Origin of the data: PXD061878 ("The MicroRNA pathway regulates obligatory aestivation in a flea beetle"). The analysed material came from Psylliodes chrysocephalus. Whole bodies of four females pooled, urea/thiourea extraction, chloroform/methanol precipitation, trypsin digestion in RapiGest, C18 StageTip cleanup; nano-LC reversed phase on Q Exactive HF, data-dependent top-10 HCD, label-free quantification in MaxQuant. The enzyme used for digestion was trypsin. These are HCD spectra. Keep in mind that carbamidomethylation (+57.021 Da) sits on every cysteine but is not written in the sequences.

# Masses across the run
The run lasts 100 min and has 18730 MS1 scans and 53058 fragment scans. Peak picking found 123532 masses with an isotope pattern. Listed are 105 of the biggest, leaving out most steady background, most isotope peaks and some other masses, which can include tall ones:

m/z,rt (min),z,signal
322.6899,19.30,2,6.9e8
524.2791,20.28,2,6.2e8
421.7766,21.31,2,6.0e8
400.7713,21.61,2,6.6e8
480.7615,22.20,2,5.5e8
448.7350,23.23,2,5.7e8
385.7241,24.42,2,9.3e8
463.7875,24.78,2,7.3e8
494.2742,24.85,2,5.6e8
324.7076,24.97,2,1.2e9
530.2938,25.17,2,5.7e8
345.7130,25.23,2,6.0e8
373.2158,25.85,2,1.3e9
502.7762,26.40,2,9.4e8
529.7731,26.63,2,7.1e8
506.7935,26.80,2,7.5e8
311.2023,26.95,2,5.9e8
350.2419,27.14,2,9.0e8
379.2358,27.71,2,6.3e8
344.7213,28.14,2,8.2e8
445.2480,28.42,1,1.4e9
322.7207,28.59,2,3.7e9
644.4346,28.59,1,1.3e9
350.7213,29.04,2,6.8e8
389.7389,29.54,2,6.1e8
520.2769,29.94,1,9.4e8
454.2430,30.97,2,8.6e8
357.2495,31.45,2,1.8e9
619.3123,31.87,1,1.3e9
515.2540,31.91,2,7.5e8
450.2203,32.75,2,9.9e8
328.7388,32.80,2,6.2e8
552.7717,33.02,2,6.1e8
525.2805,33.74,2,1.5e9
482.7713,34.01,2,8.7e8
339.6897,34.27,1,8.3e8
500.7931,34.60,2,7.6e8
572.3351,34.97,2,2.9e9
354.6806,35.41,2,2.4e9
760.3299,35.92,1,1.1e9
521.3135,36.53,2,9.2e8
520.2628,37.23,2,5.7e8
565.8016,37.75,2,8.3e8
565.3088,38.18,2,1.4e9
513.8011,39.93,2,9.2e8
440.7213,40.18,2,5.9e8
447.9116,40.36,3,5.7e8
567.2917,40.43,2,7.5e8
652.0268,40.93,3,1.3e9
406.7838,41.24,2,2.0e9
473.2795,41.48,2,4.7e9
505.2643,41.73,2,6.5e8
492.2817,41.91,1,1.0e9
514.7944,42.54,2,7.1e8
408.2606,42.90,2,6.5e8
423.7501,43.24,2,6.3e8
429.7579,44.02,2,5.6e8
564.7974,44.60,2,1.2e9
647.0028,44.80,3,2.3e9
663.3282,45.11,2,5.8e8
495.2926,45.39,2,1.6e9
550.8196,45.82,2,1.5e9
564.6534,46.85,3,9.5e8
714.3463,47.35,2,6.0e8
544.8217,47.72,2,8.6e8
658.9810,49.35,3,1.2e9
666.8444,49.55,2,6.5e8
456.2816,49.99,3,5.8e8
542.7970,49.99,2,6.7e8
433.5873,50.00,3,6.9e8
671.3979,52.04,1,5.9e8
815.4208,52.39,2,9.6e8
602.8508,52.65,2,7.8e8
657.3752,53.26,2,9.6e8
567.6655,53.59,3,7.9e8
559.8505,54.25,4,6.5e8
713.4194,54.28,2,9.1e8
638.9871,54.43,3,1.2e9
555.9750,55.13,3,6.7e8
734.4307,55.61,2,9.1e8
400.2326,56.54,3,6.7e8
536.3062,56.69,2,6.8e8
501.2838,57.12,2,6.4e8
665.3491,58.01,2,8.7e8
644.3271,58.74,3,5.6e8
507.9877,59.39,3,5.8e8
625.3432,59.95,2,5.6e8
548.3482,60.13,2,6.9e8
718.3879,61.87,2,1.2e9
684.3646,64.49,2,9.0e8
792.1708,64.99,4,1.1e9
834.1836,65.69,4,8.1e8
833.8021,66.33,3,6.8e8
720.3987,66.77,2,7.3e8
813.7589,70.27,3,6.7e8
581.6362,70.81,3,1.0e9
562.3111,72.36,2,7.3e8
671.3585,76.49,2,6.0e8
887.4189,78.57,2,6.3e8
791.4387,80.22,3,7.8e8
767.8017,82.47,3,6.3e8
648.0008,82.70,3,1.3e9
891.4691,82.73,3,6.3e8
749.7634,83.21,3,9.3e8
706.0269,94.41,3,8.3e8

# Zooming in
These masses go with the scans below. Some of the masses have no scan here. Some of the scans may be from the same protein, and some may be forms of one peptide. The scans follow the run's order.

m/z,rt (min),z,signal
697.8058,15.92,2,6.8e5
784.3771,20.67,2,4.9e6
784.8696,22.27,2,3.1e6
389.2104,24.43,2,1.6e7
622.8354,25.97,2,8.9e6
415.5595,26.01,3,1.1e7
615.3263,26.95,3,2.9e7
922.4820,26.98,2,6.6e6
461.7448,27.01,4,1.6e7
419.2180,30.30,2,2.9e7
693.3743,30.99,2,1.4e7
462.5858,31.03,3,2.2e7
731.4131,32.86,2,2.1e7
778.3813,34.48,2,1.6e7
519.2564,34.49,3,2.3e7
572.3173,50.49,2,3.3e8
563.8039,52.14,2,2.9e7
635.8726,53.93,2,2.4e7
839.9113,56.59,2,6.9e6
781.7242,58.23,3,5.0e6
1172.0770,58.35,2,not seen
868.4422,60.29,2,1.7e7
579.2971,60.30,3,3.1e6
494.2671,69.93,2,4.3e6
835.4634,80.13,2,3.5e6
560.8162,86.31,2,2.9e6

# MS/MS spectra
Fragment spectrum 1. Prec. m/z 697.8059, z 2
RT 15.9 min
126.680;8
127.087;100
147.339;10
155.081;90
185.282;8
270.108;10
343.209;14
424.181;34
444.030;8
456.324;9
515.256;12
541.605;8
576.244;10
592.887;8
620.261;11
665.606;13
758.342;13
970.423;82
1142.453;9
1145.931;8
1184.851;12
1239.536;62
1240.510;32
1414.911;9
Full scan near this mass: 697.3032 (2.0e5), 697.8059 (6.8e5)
Annotated peaks: {"343.209": "y3", "515.256": "y5", "758.342": "y7", "970.423": "y9", "1142.453": "y11", "1239.536": "y12", "620.261": "y12(2+)", "155.081": "b2", "424.181": "b5", "127.087": "a2", "270.108": "internal-PGD"}
Assignment: GPPGDPDQN[Deamidated]GDAPR at M+1 (prob. 0.55)
From: Cold-shock domain-containing protein (PSYICH_LOCUS6007, A0A9P0CRX9), if the peptide is right

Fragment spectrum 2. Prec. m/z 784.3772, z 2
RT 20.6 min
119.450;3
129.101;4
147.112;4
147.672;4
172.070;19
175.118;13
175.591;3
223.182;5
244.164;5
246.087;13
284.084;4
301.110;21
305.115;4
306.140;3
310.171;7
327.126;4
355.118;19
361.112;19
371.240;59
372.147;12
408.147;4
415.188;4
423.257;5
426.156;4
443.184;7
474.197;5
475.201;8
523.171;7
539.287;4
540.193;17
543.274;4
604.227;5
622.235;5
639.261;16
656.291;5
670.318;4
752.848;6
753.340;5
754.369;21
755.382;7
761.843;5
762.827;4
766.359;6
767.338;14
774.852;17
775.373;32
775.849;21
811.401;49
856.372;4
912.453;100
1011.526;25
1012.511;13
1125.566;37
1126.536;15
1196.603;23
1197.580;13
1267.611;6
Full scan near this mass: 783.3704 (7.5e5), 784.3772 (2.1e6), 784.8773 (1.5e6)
Annotated peaks: {"175.118": "y1", "371.240": "y3", "754.369": "y7", "811.401": "y8", "912.453": "y9", "1011.526": "y10", "1125.566": "y11", "1196.603": "y12", "1267.611": "y13", "172.070": "b2", "301.110": "b3", "372.147": "b4", "443.184": "b5", "656.291": "b7", "284.084": "b3-NH3", "355.118": "b4-NH3", "426.156": "b5-NH3", "540.193": "b6-NH3", "639.261": "b7-NH3", "415.188": "a5", "775.373": "precursor-H2O(2+)", "775.849": "precursor-NH3(2+)"}
Assignment: GNEAANVTGPNGDPVR (prob. 0.99)
From: Cold-shock domain-containing protein (PSYICH_LOCUS6007, A0A9P0CRX9)

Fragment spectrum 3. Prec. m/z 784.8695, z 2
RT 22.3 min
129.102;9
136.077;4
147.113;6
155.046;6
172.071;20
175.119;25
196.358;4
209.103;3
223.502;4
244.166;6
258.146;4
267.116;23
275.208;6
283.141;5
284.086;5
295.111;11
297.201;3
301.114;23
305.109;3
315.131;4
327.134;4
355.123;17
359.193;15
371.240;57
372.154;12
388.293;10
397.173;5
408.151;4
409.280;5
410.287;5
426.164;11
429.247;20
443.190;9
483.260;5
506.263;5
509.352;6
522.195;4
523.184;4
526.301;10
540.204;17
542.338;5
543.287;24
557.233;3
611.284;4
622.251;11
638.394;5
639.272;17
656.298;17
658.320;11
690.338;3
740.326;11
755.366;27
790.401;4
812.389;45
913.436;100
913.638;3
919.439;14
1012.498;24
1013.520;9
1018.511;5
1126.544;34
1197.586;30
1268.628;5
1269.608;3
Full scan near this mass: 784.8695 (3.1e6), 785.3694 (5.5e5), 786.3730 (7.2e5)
Relative to scan 2, this peptide measures about 0.98 Da heavier. Shared peaks include that scan's b2, b3, b4, b5, b7, y1 and y3. Moved by the same mass: scan 2's y7 to 755.366, y8 to 812.389, y9 to 913.436, y10 to 1012.498, y11 to 1126.544.
Annotated peaks: {"175.119": "y1", "371.240": "y3", "543.287": "y5", "658.320": "y6", "755.366": "y7", "812.389": "y8", "913.436": "y9", "1012.498": "y10", "1126.544": "y11", "1197.586": "y12", "1268.628": "y13", "172.071": "b2", "301.114": "b3", "372.154": "b4", "443.190": "b5", "557.233": "b6", "656.298": "b7", "690.338": "y14-H2O(2+)", "155.046": "b2-NH3", "284.086": "b3-NH3", "355.123": "b4-NH3", "426.164": "b5-NH3", "540.204": "b6-NH3", "639.272": "b7-NH3", "740.326": "b8-NH3", "258.146": "internal-VTG", "315.131": "internal-NEA"}
Assignment: GNEAANVTGPN[Deamidated]GDPVR (prob. 0.99)
From: Cold-shock domain-containing protein (PSYICH_LOCUS6007, A0A9P0CRX9)

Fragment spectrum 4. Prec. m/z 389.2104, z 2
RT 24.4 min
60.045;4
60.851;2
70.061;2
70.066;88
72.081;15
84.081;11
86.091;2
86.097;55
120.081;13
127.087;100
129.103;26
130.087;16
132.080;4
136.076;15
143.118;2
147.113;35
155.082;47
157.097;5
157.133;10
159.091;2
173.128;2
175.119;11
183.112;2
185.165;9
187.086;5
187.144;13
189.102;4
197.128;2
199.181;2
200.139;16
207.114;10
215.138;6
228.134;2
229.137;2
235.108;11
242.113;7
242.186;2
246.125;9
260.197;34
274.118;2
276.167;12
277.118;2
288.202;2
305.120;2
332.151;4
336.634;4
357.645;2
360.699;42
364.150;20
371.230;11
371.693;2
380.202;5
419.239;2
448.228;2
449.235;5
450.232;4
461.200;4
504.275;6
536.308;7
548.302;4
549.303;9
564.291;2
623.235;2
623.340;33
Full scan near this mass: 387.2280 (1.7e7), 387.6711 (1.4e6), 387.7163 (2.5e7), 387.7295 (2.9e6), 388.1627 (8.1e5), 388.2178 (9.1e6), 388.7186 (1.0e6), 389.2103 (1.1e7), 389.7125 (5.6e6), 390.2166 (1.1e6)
Annotated peaks: {"147.113": "y1", "260.197": "y2", "536.308": "y4", "623.340": "y5", "360.699": "y6(2+)", "155.082": "b2", "242.113": "b3", "129.103": "y1-H2O", "130.087": "y1-NH3", "242.186": "y2-H2O", "371.230": "y3-H2O", "127.087": "a2", "380.202": "precursor-H2O(2+)", "207.114": "internal-SF-CO", "235.108": "internal-SF", "277.118": "internal-FE", "364.150": "internal-SFE", "461.200": "internal-PSFE", "60.045": "immonium S", "70.066": "immonium P", "84.081": "immonium K-NH3", "86.097": "immonium L/I", "120.081": "immonium F"}
Assignment: GPSFEIK (prob. 0.70)
From: Salivary secreted peptide (PSYICH_LOCUS6172, A0A9P0GA05), if the peptide is right

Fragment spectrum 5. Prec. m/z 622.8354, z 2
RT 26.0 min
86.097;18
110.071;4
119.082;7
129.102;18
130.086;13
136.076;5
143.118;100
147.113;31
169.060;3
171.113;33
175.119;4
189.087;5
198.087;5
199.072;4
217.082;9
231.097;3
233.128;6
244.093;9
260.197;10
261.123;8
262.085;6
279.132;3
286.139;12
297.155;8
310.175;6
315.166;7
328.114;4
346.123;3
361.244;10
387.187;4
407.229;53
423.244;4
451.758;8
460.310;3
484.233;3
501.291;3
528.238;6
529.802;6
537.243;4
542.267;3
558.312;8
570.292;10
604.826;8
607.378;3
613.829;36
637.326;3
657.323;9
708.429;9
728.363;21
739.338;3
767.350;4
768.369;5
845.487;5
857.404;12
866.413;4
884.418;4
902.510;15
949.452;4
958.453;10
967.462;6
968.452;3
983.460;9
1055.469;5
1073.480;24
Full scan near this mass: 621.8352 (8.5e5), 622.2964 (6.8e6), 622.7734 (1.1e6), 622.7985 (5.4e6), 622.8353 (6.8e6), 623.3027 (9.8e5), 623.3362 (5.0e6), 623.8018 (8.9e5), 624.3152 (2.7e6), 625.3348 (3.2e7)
Annotated peaks: {"147.113": "y1", "260.197": "y2", "361.244": "y3", "460.310": "y4", "607.378": "y5", "708.429": "y6", "845.487": "y7", "423.244": "y7(2+)", "902.510": "y8", "451.758": "y8(2+)", "501.291": "y9(2+)", "529.802": "y10(2+)", "558.312": "y11(2+)", "244.093": "b3", "537.243": "b6", "884.418": "b9", "129.102": "y1-H2O", "130.086": "y1-NH3", "169.060": "b2-H2O", "767.350": "b8-H2O", "866.413": "b9-H2O", "967.462": "b10-H2O", "484.233": "b10-H2O(2+)", "613.829": "precursor-H2O(2+)", "86.097": "immonium L/I", "110.071": "immonium H"}
Assignment: EGGVGHTFVTLK (prob. 0.99)
From: Salivary secreted peptide (PSYICH_LOCUS6172, A0A9P0GA05)
Another precursor seems to contribute: GIDTEASYPYK/2 at m/z 622.30, with b2 171.113, b3 286.139, y2 310.175, b4 387.187, y3 407.229, y4 570.292, y5 657.323, y6 728.363, y7 857.404, y8 958.453, y9 1073.480

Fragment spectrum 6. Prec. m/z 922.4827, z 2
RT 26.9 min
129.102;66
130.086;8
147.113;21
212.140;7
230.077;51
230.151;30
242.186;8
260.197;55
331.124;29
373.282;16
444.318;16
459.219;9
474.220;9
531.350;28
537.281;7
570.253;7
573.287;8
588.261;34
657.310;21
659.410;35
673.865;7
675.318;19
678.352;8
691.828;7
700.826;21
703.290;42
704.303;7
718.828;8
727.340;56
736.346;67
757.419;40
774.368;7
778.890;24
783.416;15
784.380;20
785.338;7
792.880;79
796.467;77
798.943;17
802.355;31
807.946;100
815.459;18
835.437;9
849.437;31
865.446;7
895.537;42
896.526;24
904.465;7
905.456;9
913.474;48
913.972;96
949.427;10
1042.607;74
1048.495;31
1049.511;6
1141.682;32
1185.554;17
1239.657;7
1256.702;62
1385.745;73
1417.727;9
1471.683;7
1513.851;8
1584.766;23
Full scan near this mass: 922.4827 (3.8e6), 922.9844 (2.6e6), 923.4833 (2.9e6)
Annotated peaks: {"147.113": "y1", "260.197": "y2", "373.282": "y3", "444.318": "y4", "531.350": "y5", "659.410": "y6", "796.467": "y7", "895.537": "y8", "1042.607": "y9", "1141.682": "y10", "1256.702": "y11", "1385.745": "y12", "1513.851": "y13", "757.419": "y13(2+)", "807.946": "y14(2+)", "230.077": "b2", "331.124": "b3", "459.219": "b4", "588.261": "b5", "703.290": "b6", "802.355": "b7", "949.427": "b8", "1048.495": "b9", "1185.554": "b10", "657.310": "b11(2+)", "700.826": "b12(2+)", "1471.683": "b13", "736.346": "b13(2+)", "1584.766": "b14", "792.880": "b14(2+)", "849.437": "b15(2+)", "129.102": "y1-H2O", "130.086": "y1-NH3", "242.186": "y2-H2O", "798.943": "y14-H2O(2+)", "570.253": "b5-H2O", "785.338": "b7-NH3", "727.340": "b13-H2O(2+)", "784.380": "b14-NH3(2+)", "774.368": "a7", "913.474": "precursor-H2O(2+)", "913.972": "precursor-NH3(2+)", "212.140": "internal-TK-H2O", "230.151": "internal-TK", "474.220": "internal-DTKE"}
Assignment: NDTKEDVFVHQSAIIK (prob. 0.99)
From: Cold-shock domain-containing protein (PSYICH_LOCUS6007, A0A9P0CRX9)

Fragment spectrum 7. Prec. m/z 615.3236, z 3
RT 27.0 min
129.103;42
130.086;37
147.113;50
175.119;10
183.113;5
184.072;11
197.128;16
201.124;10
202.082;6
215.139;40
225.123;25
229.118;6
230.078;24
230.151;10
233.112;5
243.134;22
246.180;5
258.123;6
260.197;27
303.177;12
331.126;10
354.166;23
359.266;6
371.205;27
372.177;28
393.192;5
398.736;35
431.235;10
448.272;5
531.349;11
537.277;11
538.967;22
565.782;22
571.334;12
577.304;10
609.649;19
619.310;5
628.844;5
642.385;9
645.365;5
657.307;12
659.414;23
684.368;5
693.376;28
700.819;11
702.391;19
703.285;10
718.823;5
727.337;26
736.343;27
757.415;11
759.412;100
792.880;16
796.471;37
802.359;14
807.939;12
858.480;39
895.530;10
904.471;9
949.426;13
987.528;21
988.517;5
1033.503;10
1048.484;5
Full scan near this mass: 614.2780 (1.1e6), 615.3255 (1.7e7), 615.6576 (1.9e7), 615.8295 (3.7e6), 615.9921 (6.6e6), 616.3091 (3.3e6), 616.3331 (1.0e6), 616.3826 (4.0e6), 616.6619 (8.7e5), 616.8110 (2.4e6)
The same neutral mass as scan 6, in a different charge state and at about the same time. The peaks in common include that scan's y1, y2, y5, y6, y7, y8, y13(2+) and y14(2+).
Annotated peaks: {"147.113": "y1", "260.197": "y2", "531.349": "y5", "659.414": "y6", "796.471": "y7", "398.736": "y7(2+)", "895.530": "y8", "448.272": "y8(2+)", "571.334": "y10(2+)", "628.844": "y11(2+)", "693.376": "y12(2+)", "757.415": "y13(2+)", "807.939": "y14(2+)", "538.967": "y14(3+)", "577.304": "y15(3+)", "230.078": "b2", "331.126": "b3", "703.285": "b6", "802.359": "b7", "949.426": "b8", "1048.484": "b9", "657.307": "b11(2+)", "700.819": "b12(2+)", "736.343": "b13(2+)", "792.880": "b14(2+)", "129.103": "y1-H2O", "130.086": "y1-NH3", "642.385": "y6-NH3", "684.368": "y12-H2O(2+)", "727.337": "b13-H2O(2+)", "202.082": "a2", "609.649": "precursor-NH3(3+)", "230.151": "internal-TK"}
Assignment: NDTKEDVFVHQSAIIK (prob. 0.99)
From: Cold-shock domain-containing protein (PSYICH_LOCUS6007, A0A9P0CRX9)

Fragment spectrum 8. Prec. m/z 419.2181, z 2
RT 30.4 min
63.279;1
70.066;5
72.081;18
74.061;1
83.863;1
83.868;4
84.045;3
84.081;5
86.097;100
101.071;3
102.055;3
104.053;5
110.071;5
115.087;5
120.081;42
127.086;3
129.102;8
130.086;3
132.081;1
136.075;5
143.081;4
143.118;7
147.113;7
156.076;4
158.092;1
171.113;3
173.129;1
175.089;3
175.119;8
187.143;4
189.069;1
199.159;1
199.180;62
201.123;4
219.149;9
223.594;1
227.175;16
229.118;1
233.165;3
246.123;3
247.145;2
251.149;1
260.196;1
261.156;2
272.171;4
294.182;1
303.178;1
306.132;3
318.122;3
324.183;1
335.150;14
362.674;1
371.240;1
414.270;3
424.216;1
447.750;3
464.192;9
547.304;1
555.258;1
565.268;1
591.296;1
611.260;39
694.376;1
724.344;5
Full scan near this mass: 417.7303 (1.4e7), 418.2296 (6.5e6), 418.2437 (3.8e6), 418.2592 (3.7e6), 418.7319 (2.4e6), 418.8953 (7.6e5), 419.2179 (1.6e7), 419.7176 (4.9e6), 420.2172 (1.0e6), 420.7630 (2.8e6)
Annotated peaks: no ion series assigned
Assignment: no peptide assigned

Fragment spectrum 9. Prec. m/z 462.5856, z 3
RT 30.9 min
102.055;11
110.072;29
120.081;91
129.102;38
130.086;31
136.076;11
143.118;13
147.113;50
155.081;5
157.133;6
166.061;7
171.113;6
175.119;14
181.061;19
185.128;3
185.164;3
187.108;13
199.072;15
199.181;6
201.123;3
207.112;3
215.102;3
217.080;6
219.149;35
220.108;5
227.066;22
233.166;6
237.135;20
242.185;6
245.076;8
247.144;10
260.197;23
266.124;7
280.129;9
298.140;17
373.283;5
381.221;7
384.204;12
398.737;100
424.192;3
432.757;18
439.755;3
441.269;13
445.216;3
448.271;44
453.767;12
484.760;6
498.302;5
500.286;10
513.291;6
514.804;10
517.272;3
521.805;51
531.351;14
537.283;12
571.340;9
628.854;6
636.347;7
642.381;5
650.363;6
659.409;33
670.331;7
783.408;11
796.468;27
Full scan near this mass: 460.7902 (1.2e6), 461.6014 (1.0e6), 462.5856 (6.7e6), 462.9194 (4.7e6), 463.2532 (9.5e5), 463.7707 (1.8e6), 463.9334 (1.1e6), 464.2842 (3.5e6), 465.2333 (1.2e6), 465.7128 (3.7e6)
Compared with scan 7, this peptide measures about 458.21 Da lighter. Shared peaks include that scan's y2, y5, y6, y7, y7(2+), y8(2+), y10(2+) and y11(2+). Moved by the same mass: scan 7's b6 to 245.076 (b2 here).
Annotated peaks: {"147.113": "y1", "260.197": "y2", "373.283": "y3", "531.351": "y5", "659.409": "y6", "796.468": "y7", "398.737": "y7(2+)", "448.271": "y8(2+)", "521.805": "y9(2+)", "571.340": "y10(2+)", "628.854": "y11(2+)", "245.076": "b2", "129.102": "y1-H2O", "130.086": "y1-NH3", "242.185": "y2-H2O", "642.381": "y6-NH3", "439.755": "y8-NH3(2+)", "513.291": "y9-NH3(2+)", "227.066": "b2-H2O", "102.055": "a1", "217.080": "a2", "157.133": "internal-AI-CO", "185.128": "internal-AI", "187.108": "internal-DV-CO", "215.102": "internal-DV", "219.149": "internal-VF-CO", "237.135": "internal-VH", "247.144": "internal-VF", "266.124": "internal-HQ", "384.204": "internal-FVH", "424.192": "internal-HQSA", "110.072": "immonium H", "120.081": "immonium F"}
Assignment: EDVFVHQSAIIK (prob. 0.99)
From: Cold-shock domain-containing protein (PSYICH_LOCUS6007, A0A9P0CRX9)

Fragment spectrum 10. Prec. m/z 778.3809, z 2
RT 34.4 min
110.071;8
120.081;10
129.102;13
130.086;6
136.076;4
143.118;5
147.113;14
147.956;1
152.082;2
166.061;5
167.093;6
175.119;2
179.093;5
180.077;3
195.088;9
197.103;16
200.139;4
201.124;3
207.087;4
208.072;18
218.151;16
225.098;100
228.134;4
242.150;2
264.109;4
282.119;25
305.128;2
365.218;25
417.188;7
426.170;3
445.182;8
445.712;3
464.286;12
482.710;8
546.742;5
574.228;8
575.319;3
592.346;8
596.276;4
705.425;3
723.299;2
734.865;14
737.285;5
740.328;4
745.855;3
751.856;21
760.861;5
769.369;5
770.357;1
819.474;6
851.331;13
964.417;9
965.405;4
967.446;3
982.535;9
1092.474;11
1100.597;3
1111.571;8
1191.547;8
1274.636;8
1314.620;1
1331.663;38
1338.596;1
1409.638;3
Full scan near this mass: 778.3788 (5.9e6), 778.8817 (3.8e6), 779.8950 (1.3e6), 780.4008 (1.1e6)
Annotated peaks: {"147.113": "y1", "218.151": "y2", "365.218": "y3", "464.286": "y4", "592.346": "y5", "705.425": "y6", "819.474": "y7", "982.535": "y8", "1111.571": "y9", "1274.636": "y10", "1331.663": "y11", "734.865": "y12(2+)", "225.098": "b2", "282.119": "b3", "445.182": "b4", "574.228": "b5", "737.285": "b6", "851.331": "b7", "426.170": "b7(2+)", "964.417": "b8", "482.710": "b8(2+)", "1092.474": "b9", "546.742": "b9(2+)", "1191.547": "b10", "596.276": "b10(2+)", "1338.596": "b11", "1409.638": "b12", "129.102": "y1-H2O", "130.086": "y1-NH3", "200.139": "y2-H2O", "201.124": "y2-NH3", "575.319": "y5-NH3", "207.087": "b2-H2O", "264.109": "b3-H2O", "197.103": "a2", "417.188": "a4", "769.369": "precursor-H2O(2+)", "167.093": "internal-HG-CO", "195.088": "internal-HG", "228.134": "internal-NI", "242.150": "internal-IQ", "110.071": "immonium H", "120.081": "immonium F", "136.076": "immonium Y"}
Assignment: SHGYEYNIQVFAK (prob. 0.99)
From: Salivary secreted peptide (PSYICH_LOCUS6172, A0A9P0GA05)

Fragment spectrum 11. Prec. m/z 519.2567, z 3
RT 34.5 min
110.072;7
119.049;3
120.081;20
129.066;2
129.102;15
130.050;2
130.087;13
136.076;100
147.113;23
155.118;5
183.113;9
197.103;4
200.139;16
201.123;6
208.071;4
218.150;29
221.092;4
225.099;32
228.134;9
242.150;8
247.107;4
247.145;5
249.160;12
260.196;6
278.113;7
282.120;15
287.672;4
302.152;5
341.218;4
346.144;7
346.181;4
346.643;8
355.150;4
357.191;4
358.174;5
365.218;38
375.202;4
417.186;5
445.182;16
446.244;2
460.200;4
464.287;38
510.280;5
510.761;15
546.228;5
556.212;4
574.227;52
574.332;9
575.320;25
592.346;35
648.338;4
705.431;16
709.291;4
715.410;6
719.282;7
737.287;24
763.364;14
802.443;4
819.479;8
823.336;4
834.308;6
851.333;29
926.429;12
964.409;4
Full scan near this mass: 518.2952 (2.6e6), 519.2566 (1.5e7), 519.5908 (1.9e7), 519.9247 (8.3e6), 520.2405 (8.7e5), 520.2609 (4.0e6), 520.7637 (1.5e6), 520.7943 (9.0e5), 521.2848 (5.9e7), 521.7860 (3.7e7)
The same neutral mass as scan 10, in a different charge state and at about the same time. Shared peaks include that scan's b8, y1, y2, y3, y4, y5, y6 and y7.
Annotated peaks: {"147.113": "y1", "218.150": "y2", "365.218": "y3", "183.113": "y3(2+)", "464.287": "y4", "592.346": "y5", "705.431": "y6", "819.479": "y7", "225.099": "b2", "282.120": "b3", "445.182": "b4", "574.227": "b5", "737.287": "b6", "851.333": "b7", "964.409": "b8", "129.102": "y1-H2O", "130.087": "y1-NH3", "200.139": "y2-H2O", "201.123": "y2-NH3", "575.320": "y5-NH3", "802.443": "y7-NH3", "556.212": "b5-H2O", "719.282": "b6-H2O", "834.308": "b7-NH3", "197.103": "a2", "417.186": "a4", "546.228": "a5", "709.291": "a6", "823.336": "a7", "221.092": "internal-GY", "228.134": "internal-NI", "242.150": "internal-IQ", "247.145": "internal-VF", "278.113": "internal-YN", "341.218": "internal-IQV", "375.202": "internal-QVF", "110.072": "immonium H", "120.081": "immonium F", "136.076": "immonium Y"}
Assignment: SHGYEYNIQVFAK (prob. 0.99)
From: Salivary secreted peptide (PSYICH_LOCUS6172, A0A9P0GA05)

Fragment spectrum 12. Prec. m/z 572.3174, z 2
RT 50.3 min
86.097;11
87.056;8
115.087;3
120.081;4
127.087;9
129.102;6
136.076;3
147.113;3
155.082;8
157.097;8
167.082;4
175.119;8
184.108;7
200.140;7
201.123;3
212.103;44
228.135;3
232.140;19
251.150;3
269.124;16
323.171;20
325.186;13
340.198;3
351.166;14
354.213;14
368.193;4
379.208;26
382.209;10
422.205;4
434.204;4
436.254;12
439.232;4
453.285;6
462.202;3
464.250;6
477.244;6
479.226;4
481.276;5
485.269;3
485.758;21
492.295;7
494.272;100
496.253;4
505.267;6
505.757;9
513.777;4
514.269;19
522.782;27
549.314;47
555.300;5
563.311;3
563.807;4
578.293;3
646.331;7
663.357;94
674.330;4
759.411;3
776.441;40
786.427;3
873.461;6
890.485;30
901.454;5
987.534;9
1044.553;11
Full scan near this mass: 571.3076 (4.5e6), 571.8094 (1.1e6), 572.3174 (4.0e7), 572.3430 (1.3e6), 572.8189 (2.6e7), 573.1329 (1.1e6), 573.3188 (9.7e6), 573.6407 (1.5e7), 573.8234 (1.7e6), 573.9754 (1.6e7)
Annotated peaks: {"175.119": "y1", "232.140": "y2", "379.208": "y3", "492.295": "y4", "549.314": "y5", "663.357": "y6", "776.441": "y7", "890.485": "y8", "987.534": "y9", "494.272": "y9(2+)", "1044.553": "y10", "522.782": "y10(2+)", "157.097": "b2", "368.193": "b4", "481.276": "b5", "646.331": "y6-NH3", "759.411": "y7-NH3", "873.461": "y8-NH3", "485.758": "y9-NH3(2+)", "514.269": "y10-NH3(2+)", "351.166": "b4-NH3", "464.250": "b5-NH3", "578.293": "b6-NH3", "129.102": "a2", "340.198": "a4", "453.285": "a5", "563.311": "precursor-H2O(2+)", "563.807": "precursor-NH3(2+)", "127.087": "internal-GP-CO", "155.082": "internal-GP", "184.108": "internal-PN-CO", "200.140": "internal-NL-CO", "212.103": "internal-PN", "228.135": "internal-NL", "269.124": "internal-GPN", "325.186": "internal-PNL", "382.209": "internal-GPNL", "439.232": "internal-PNLN", "496.253": "internal-PNLNG", "86.097": "immonium L/I", "87.056": "immonium N", "120.081": "immonium F"}
Assignment: VGPNLNGLFGR (prob. 0.99)
From: Cytochrome c domain-containing protein (PSYICH_LOCUS1919, A0A9P0CIY4)

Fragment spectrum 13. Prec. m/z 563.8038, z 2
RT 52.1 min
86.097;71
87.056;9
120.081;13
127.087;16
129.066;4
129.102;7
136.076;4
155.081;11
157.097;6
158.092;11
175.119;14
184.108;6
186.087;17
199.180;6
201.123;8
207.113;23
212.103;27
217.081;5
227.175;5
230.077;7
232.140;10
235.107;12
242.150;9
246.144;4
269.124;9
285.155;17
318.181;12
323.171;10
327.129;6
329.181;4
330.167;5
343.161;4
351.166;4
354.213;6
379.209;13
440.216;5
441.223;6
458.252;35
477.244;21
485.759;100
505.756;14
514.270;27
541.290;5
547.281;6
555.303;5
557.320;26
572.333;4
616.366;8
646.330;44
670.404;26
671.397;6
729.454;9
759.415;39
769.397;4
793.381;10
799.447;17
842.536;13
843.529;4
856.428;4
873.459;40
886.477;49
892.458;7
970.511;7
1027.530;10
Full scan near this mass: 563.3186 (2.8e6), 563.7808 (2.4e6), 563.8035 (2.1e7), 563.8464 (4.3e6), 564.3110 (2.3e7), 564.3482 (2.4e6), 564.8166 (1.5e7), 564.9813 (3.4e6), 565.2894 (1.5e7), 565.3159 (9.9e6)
Compared with scan 12, the neutral mass is about 17.03 Da lighter. Shared peaks include scan 12's b2, y1, y2 and y3. Moved by the same mass, divided by the ion's charge: that scan's y6 to 646.330, y7 to 759.415, y8 to 873.459, y9 to 970.511, y9(2+) to 485.759.
Annotated peaks: {"175.119": "y1", "232.140": "y2", "379.209": "y3", "646.330": "y6", "759.415": "y7", "873.459": "y8", "970.511": "y9", "485.759": "y9(2+)", "1027.530": "y10", "514.270": "y10(2+)", "157.097": "b2", "158.092": "y1-NH3", "856.428": "y8-NH3", "477.244": "y9-NH3(2+)", "505.756": "y10-NH3(2+)", "351.166": "b4-NH3", "129.102": "a2", "127.087": "internal-GP-CO", "155.081": "internal-GP", "184.108": "internal-PN-CO", "212.103": "internal-PN", "269.124": "internal-GPN", "318.181": "internal-GLF", "86.097": "immonium L/I", "87.056": "immonium N", "120.081": "immonium F"}
Assignment: VGPNLN[Ammonia-loss]GLFGR (prob. 0.70)
From: Cytochrome c domain-containing protein (PSYICH_LOCUS1919, A0A9P0CIY4), if the peptide is right

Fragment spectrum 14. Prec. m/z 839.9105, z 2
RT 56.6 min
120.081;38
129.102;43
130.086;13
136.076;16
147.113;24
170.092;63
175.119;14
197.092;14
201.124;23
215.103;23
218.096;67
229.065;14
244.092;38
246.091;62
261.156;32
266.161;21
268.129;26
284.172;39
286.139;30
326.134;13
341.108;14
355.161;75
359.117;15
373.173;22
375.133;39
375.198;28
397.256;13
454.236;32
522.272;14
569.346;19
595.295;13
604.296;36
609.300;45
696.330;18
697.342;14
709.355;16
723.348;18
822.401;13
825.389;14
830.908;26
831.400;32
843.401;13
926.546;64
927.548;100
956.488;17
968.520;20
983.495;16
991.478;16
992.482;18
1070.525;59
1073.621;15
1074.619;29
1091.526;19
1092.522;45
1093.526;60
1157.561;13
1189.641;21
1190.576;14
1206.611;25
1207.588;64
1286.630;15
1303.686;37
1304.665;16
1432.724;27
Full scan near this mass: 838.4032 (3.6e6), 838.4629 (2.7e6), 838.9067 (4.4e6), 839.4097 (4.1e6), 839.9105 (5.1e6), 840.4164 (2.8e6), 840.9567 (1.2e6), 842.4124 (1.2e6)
Annotated peaks: {"147.113": "y1", "261.156": "y2", "375.198": "y3", "522.272": "y4", "723.348": "y6", "983.495": "y8", "1207.588": "y10", "604.296": "y10(2+)", "697.342": "y12(2+)", "215.103": "b2", "286.139": "b3", "373.173": "b4", "609.300": "b6", "696.330": "b7", "843.401": "b8", "956.488": "b9", "1070.525": "b10", "1157.561": "b11", "129.102": "y1-H2O", "130.086": "y1-NH3", "595.295": "y10-H2O(2+)", "197.092": "b2-H2O", "268.129": "b3-H2O", "355.161": "b4-H2O", "825.389": "b8-H2O", "1286.630": "b12-H2O", "830.908": "precursor-H2O(2+)", "831.400": "precursor-NH3(2+)", "120.081": "immonium F"}
Assignment: [Acetyl]-ATASVHSFLNSFNNK (prob. 0.99)
From: Bax inhibitor 1 (PSYICH_LOCUS2385, A0A9P0G8X5)

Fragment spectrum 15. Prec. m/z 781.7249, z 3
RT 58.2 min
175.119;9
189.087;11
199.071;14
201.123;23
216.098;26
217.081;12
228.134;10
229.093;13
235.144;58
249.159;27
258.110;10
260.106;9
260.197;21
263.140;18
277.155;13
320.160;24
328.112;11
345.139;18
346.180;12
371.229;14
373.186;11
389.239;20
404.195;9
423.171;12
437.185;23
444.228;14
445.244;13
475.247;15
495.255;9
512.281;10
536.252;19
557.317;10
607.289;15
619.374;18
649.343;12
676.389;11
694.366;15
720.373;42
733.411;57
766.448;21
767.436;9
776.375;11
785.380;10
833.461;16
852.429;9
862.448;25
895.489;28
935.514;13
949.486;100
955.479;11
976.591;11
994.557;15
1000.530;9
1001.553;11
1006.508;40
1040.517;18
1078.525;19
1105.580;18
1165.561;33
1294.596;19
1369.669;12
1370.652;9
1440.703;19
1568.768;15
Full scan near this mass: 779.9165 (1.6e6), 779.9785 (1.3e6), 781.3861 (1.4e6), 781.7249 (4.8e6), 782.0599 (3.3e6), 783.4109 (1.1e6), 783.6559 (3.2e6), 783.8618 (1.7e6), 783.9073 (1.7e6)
Annotated peaks: {"260.197": "y2", "389.239": "y3", "676.389": "y6", "733.411": "y7", "862.448": "y8", "949.486": "y9", "475.247": "y9(2+)", "1078.525": "y10", "1165.561": "y11", "1294.596": "y12", "277.155": "b2", "437.185": "b3", "536.252": "b4", "649.343": "b5", "720.373": "b6", "833.461": "b7", "371.229": "y3-H2O", "249.159": "a2", "189.087": "internal-ST", "199.071": "internal-ES-H2O", "201.123": "internal-LS", "216.098": "internal-SQ", "217.081": "internal-ES", "258.110": "internal-QE", "260.106": "internal-CV", "345.139": "internal-SQE", "423.171": "internal-YCV", "444.228": "internal-CVLA"}
Assignment: IYCVLALSQESESEGSTVEIK at M+1 (prob. 0.90)
From: Salivary secreted peptide (PSYICH_LOCUS6172, A0A9P0GA05)

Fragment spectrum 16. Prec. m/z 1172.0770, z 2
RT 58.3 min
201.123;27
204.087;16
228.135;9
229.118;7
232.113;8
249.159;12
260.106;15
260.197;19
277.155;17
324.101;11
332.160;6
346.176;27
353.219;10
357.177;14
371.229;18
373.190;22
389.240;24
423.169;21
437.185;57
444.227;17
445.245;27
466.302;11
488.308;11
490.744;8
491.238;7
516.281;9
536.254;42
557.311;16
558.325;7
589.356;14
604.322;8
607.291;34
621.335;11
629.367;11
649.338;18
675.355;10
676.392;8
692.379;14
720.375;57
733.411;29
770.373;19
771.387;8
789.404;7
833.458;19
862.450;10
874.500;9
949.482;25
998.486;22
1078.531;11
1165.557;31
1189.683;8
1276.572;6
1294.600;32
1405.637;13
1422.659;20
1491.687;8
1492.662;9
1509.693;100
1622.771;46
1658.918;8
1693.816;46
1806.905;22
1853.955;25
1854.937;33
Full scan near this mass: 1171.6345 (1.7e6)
Annotated peaks: {"260.197": "y2", "389.240": "y3", "488.308": "y4", "589.356": "y5", "676.392": "y6", "733.411": "y7", "862.450": "y8", "949.482": "y9", "1078.531": "y10", "1165.557": "y11", "1294.600": "y12", "1422.659": "y13", "1509.693": "y14", "1622.771": "y15", "1693.816": "y16", "1806.905": "y17", "277.155": "b2", "437.185": "b3", "536.254": "b4", "649.338": "b5", "720.375": "b6", "833.458": "b7", "371.229": "y3-H2O", "1405.637": "y13-NH3", "1491.687": "y14-H2O", "1492.662": "y14-NH3", "249.159": "a2", "692.379": "a6", "201.123": "internal-LS", "229.118": "internal-VE", "232.113": "internal-CV-CO", "260.106": "internal-CV", "324.101": "internal-YC", "373.190": "internal-CVL", "423.169": "internal-YCV", "444.227": "internal-CVLA"}
Assignment: IYCVLALSQESESEGSTVEIK at M+1 (prob. 0.99)
From: Salivary secreted peptide (PSYICH_LOCUS6172, A0A9P0GA05)

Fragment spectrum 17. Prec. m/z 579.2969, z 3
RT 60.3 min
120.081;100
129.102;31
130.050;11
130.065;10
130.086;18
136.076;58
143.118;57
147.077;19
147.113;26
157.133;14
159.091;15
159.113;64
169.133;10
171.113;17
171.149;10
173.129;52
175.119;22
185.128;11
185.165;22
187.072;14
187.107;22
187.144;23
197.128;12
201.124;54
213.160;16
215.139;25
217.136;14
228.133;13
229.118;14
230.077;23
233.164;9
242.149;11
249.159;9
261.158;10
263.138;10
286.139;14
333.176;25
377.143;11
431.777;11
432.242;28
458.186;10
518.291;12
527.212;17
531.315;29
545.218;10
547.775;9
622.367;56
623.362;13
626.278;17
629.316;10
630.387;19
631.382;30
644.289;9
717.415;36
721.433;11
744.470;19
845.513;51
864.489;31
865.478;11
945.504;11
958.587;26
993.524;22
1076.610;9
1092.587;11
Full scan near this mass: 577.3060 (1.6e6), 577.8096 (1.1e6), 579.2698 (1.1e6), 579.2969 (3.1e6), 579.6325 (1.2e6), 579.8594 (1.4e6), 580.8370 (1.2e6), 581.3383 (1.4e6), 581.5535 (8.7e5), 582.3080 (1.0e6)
Annotated peaks: {"147.113": "y1", "333.176": "y3", "432.242": "y4", "531.315": "y5", "630.387": "y6", "717.415": "y7", "864.489": "y8", "993.524": "y9", "1092.587": "y10", "187.107": "b2", "545.218": "b6", "644.289": "b7", "129.102": "y1-H2O", "130.086": "y1-NH3", "527.212": "b6-H2O", "626.278": "b7-H2O", "159.113": "a2", "230.077": "internal-GDG", "286.139": "internal-GEV", "120.081": "immonium F"}
Assignment: SVGDGEVVEFSVVVGEK (prob. 0.99)
From: Cold-shock domain-containing protein (PSYICH_LOCUS6007, A0A9P0CRX9)

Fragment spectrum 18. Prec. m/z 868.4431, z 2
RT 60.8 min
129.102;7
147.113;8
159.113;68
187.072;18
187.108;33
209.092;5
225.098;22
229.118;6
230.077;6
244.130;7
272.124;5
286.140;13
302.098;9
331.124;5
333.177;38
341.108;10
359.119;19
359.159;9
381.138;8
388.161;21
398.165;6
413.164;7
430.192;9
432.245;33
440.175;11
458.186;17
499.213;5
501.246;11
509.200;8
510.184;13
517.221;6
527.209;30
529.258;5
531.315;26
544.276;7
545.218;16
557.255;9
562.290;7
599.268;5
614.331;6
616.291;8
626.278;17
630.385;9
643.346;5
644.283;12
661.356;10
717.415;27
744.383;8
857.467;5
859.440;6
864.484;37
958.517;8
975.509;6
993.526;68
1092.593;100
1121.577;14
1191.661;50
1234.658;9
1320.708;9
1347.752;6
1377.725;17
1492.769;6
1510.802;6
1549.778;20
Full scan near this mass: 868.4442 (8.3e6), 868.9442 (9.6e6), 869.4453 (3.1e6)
Same neutral mass as scan 17, in a different charge state. Recurring here: scan 17's y3, y4, y5, y6, y7, y8, y9 and y10.
Annotated peaks: {"147.113": "y1", "333.177": "y3", "432.245": "y4", "531.315": "y5", "630.385": "y6", "717.415": "y7", "864.484": "y8", "993.526": "y9", "1092.593": "y10", "1191.661": "y11", "1320.708": "y12", "1377.725": "y13", "1492.769": "y14", "1549.778": "y15", "187.108": "b2", "244.130": "b3", "359.159": "b4", "545.218": "b6", "644.283": "b7", "129.102": "y1-H2O", "975.509": "y9-H2O", "398.165": "b5-H2O", "527.209": "b6-H2O", "626.278": "b7-H2O", "159.113": "a2", "616.291": "a7", "859.440": "precursor-H2O(2+)", "187.072": "internal-GE", "229.118": "internal-EV", "230.077": "internal-GDG", "272.124": "internal-VGD", "286.140": "internal-GEV", "302.098": "internal-DGE", "359.119": "internal-GDGE"}
Assignment: SVGDGEVVEFSVVVGEK (prob. 0.99)
From: Cold-shock domain-containing protein (PSYICH_LOCUS6007, A0A9P0CRX9)

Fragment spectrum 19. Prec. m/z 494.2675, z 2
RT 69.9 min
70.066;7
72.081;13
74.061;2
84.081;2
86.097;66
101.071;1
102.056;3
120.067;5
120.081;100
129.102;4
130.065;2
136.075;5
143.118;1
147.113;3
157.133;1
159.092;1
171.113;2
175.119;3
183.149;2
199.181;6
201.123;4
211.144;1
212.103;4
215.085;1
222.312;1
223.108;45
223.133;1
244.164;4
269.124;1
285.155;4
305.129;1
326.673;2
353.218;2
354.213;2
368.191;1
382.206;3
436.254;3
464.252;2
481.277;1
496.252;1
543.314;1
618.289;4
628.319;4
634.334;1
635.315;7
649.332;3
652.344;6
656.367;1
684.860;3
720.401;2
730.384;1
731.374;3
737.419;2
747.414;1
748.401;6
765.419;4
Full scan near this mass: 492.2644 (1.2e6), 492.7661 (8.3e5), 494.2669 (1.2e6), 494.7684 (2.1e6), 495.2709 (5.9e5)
Relative to scan 12, the neutral mass is about 156.10 Da lighter. Shared peaks include that scan's b4 and b5. Shifted by that mass: scan 12's y3 to 223.108 (y2 here).
Annotated peaks: {"223.108": "y2", "368.191": "b4", "481.277": "b5", "652.344": "b7", "765.419": "b8", "464.252": "b5-NH3", "634.334": "b7-H2O", "635.315": "b7-NH3", "747.414": "b8-H2O", "748.401": "b8-NH3", "129.102": "a2", "143.118": "internal-GL-CO", "171.113": "internal-GL", "212.103": "internal-PN", "269.124": "internal-GPN", "285.155": "internal-LNG", "382.206": "internal-GPNL", "496.252": "internal-PNLNG", "70.066": "immonium P", "72.081": "immonium V", "86.097": "immonium L/I", "120.081": "immonium F"}
Assignment: VGPNLNGLFG (prob. 0.55)
From: Cytochrome c domain-containing protein (PSYICH_LOCUS1919, A0A9P0CIY4), if the peptide is right

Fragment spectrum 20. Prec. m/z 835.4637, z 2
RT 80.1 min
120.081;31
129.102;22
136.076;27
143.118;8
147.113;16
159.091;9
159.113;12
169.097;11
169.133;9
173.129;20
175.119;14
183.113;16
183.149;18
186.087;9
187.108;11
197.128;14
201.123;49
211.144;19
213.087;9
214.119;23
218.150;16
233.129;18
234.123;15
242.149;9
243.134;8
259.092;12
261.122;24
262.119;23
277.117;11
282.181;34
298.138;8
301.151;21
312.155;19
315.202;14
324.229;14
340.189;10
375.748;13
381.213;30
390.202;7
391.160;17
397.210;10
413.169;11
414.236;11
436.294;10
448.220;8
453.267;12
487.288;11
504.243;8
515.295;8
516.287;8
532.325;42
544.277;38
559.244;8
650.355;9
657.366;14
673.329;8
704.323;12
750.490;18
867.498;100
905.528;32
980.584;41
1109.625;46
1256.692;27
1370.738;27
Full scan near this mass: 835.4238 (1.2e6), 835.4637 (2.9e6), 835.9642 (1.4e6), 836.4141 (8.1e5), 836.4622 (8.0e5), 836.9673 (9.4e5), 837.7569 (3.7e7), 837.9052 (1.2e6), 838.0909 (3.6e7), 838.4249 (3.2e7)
Annotated peaks: {"147.113": "y1", "218.150": "y2", "381.213": "y3", "544.277": "y4", "657.366": "y5", "867.498": "y7", "980.584": "y8", "1109.625": "y9", "1256.692": "y10", "1370.738": "y11", "201.123": "b2", "414.236": "b4", "129.102": "y1-H2O", "183.113": "b2-H2O", "282.181": "b3-H2O", "397.210": "b4-NH3", "173.129": "a2", "159.113": "internal-SV-CO", "169.097": "internal-SV-H2O", "183.149": "internal-LP-CO", "187.108": "internal-SV", "211.144": "internal-LP", "214.119": "internal-VN", "234.123": "internal-NF-CO", "243.134": "internal-EL", "262.119": "internal-NF", "277.117": "internal-FE", "301.151": "internal-SVN", "324.229": "internal-LPL", "340.189": "internal-ELP", "390.202": "internal-FEL", "391.160": "internal-NFE", "448.220": "internal-SVNF", "487.288": "internal-PLLY", "504.243": "internal-NFEL", "650.355": "internal-PLLYY", "120.081": "immonium F", "136.076": "immonium Y"}
Assignment: ISVNFELPLLYYAK (prob. 0.99)
From: A-kinase anchor protein 7-like phosphoesterase domain-containing protein (PSYICH_LOCUS13503, A0A9P0D913)

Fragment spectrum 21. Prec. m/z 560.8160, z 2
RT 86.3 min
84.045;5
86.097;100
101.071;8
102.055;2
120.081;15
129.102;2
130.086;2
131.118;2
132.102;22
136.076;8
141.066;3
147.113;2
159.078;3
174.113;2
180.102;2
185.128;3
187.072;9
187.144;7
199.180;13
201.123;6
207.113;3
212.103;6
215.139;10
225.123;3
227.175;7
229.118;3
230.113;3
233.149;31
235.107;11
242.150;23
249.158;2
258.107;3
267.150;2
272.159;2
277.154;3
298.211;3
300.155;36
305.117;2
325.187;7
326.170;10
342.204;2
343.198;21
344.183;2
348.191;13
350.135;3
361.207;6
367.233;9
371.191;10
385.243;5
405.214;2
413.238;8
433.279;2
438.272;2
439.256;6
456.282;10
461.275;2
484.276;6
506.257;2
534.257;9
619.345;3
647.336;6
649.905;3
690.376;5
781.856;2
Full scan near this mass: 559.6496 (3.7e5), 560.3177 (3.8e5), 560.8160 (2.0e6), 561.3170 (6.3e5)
Annotated peaks: {"132.102": "y1", "233.149": "y2", "361.207": "y3", "187.072": "b2", "300.155": "b3", "413.238": "b4", "484.276": "b5", "647.336": "b6", "215.139": "y2-H2O", "343.198": "y3-H2O", "344.183": "y3-NH3", "456.282": "y4-H2O", "619.345": "y5-H2O", "690.376": "y6-H2O", "159.078": "a2", "272.159": "a3", "385.243": "a4", "185.128": "internal-IA", "199.180": "internal-LI-CO", "201.123": "internal-DL-CO", "207.113": "internal-AY-CO", "212.103": "internal-QT-H2O", "227.175": "internal-LI", "229.118": "internal-DL", "230.113": "internal-QT", "235.107": "internal-AY", "242.150": "internal-LQ", "249.158": "internal-YL-CO", "277.154": "internal-YL", "298.211": "internal-LIA", "342.204": "internal-DLI", "348.191": "internal-IAY", "405.214": "internal-YLQ", "461.275": "internal-LIAY", "506.257": "internal-YLQT", "84.045": "immonium Q-NH3", "86.097": "immonium L/I", "101.071": "immonium Q", "136.076": "immonium Y"}
Assignment: ADLIAYLQTI (prob. 0.98)
From: a variant or close relative of Cytochrome c domain-containing protein (PSYICH_LOCUS1919, A0A9P0CIY4)

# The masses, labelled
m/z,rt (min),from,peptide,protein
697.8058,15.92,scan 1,GPPGDPDQN[Deamidated]GDAPR at M+1 (uncertain),"Cold-shock domain-containing protein (A0A9P0CRX9), if the peptide is right"
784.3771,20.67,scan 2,GNEAANVTGPNGDPVR,Cold-shock domain-containing protein (A0A9P0CRX9)
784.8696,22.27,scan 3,GNEAANVTGPN[Deamidated]GDPVR,Cold-shock domain-containing protein (A0A9P0CRX9)
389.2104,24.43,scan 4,GPSFEIK (uncertain),"Salivary secreted peptide (A0A9P0GA05), if the peptide is right"
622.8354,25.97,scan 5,EGGVGHTFVTLK,Salivary secreted peptide (A0A9P0GA05)
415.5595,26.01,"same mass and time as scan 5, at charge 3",EGGVGHTFVTLK,Salivary secreted peptide (A0A9P0GA05)
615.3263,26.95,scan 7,NDTKEDVFVHQSAIIK,Cold-shock domain-containing protein (A0A9P0CRX9)
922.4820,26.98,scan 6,NDTKEDVFVHQSAIIK,Cold-shock domain-containing protein (A0A9P0CRX9)
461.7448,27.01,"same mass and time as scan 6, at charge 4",NDTKEDVFVHQSAIIK,Cold-shock domain-containing protein (A0A9P0CRX9)
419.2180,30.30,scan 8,unknown,-
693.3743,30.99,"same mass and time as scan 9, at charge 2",EDVFVHQSAIIK,Cold-shock domain-containing protein (A0A9P0CRX9)
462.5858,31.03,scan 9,EDVFVHQSAIIK,Cold-shock domain-containing protein (A0A9P0CRX9)
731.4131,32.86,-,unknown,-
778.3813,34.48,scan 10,SHGYEYNIQVFAK,Salivary secreted peptide (A0A9P0GA05)
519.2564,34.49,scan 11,SHGYEYNIQVFAK,Salivary secreted peptide (A0A9P0GA05)
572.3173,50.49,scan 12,VGPNLNGLFGR,Cytochrome c domain-containing protein (A0A9P0CIY4)
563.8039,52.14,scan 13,VGPNLN[Ammonia-loss]GLFGR (uncertain),"Cytochrome c domain-containing protein (A0A9P0CIY4), if the peptide is right"
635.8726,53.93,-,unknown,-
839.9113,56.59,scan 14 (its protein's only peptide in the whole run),[Acetyl]-ATASVHSFLNSFNNK,Bax inhibitor 1 (A0A9P0G8X5) (rests on one peptide)
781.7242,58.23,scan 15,IYCVLALSQESESEGSTVEIK at M+1,Salivary secreted peptide (A0A9P0GA05)
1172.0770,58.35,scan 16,IYCVLALSQESESEGSTVEIK at M+1,Salivary secreted peptide (A0A9P0GA05)
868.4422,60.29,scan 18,SVGDGEVVEFSVVVGEK,Cold-shock domain-containing protein (A0A9P0CRX9)
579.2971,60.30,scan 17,SVGDGEVVEFSVVVGEK,Cold-shock domain-containing protein (A0A9P0CRX9)
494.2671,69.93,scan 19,VGPNLNGLFG (uncertain),"Cytochrome c domain-containing protein (A0A9P0CIY4), if the peptide is right"
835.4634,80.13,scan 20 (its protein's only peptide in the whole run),ISVNFELPLLYYAK,A-kinase anchor protein 7-like phosphoesterase domain-containing protein (A0A9P0D913) (rests on one peptide)
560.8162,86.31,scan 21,ADLIAYLQTI,a variant or close relative of Cytochrome c domain-containing protein (A0A9P0CIY4)

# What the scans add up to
- Scans 2, 3, 6, 7, 9, 17 and 18: 4 peptides of Cold-shock domain-containing protein (PSYICH_LOCUS6007, A0A9P0CRX9). These scans cover residues 47-62 and 71-103 of its 306 residues. Scan 1 may belong here too.
- Scans 5, 10, 11, 15 and 16: 3 peptides of Salivary secreted peptide (PSYICH_LOCUS6172, A0A9P0GA05). These scans cover residues 74-106 and 112-124 of its 127 residues. Scan 4 may belong here too.
- Scans 12 and 21: 2 peptides of Cytochrome c domain-containing protein (PSYICH_LOCUS1919, A0A9P0CIY4) or of its close relatives. Scans 13 and 19 may belong here too.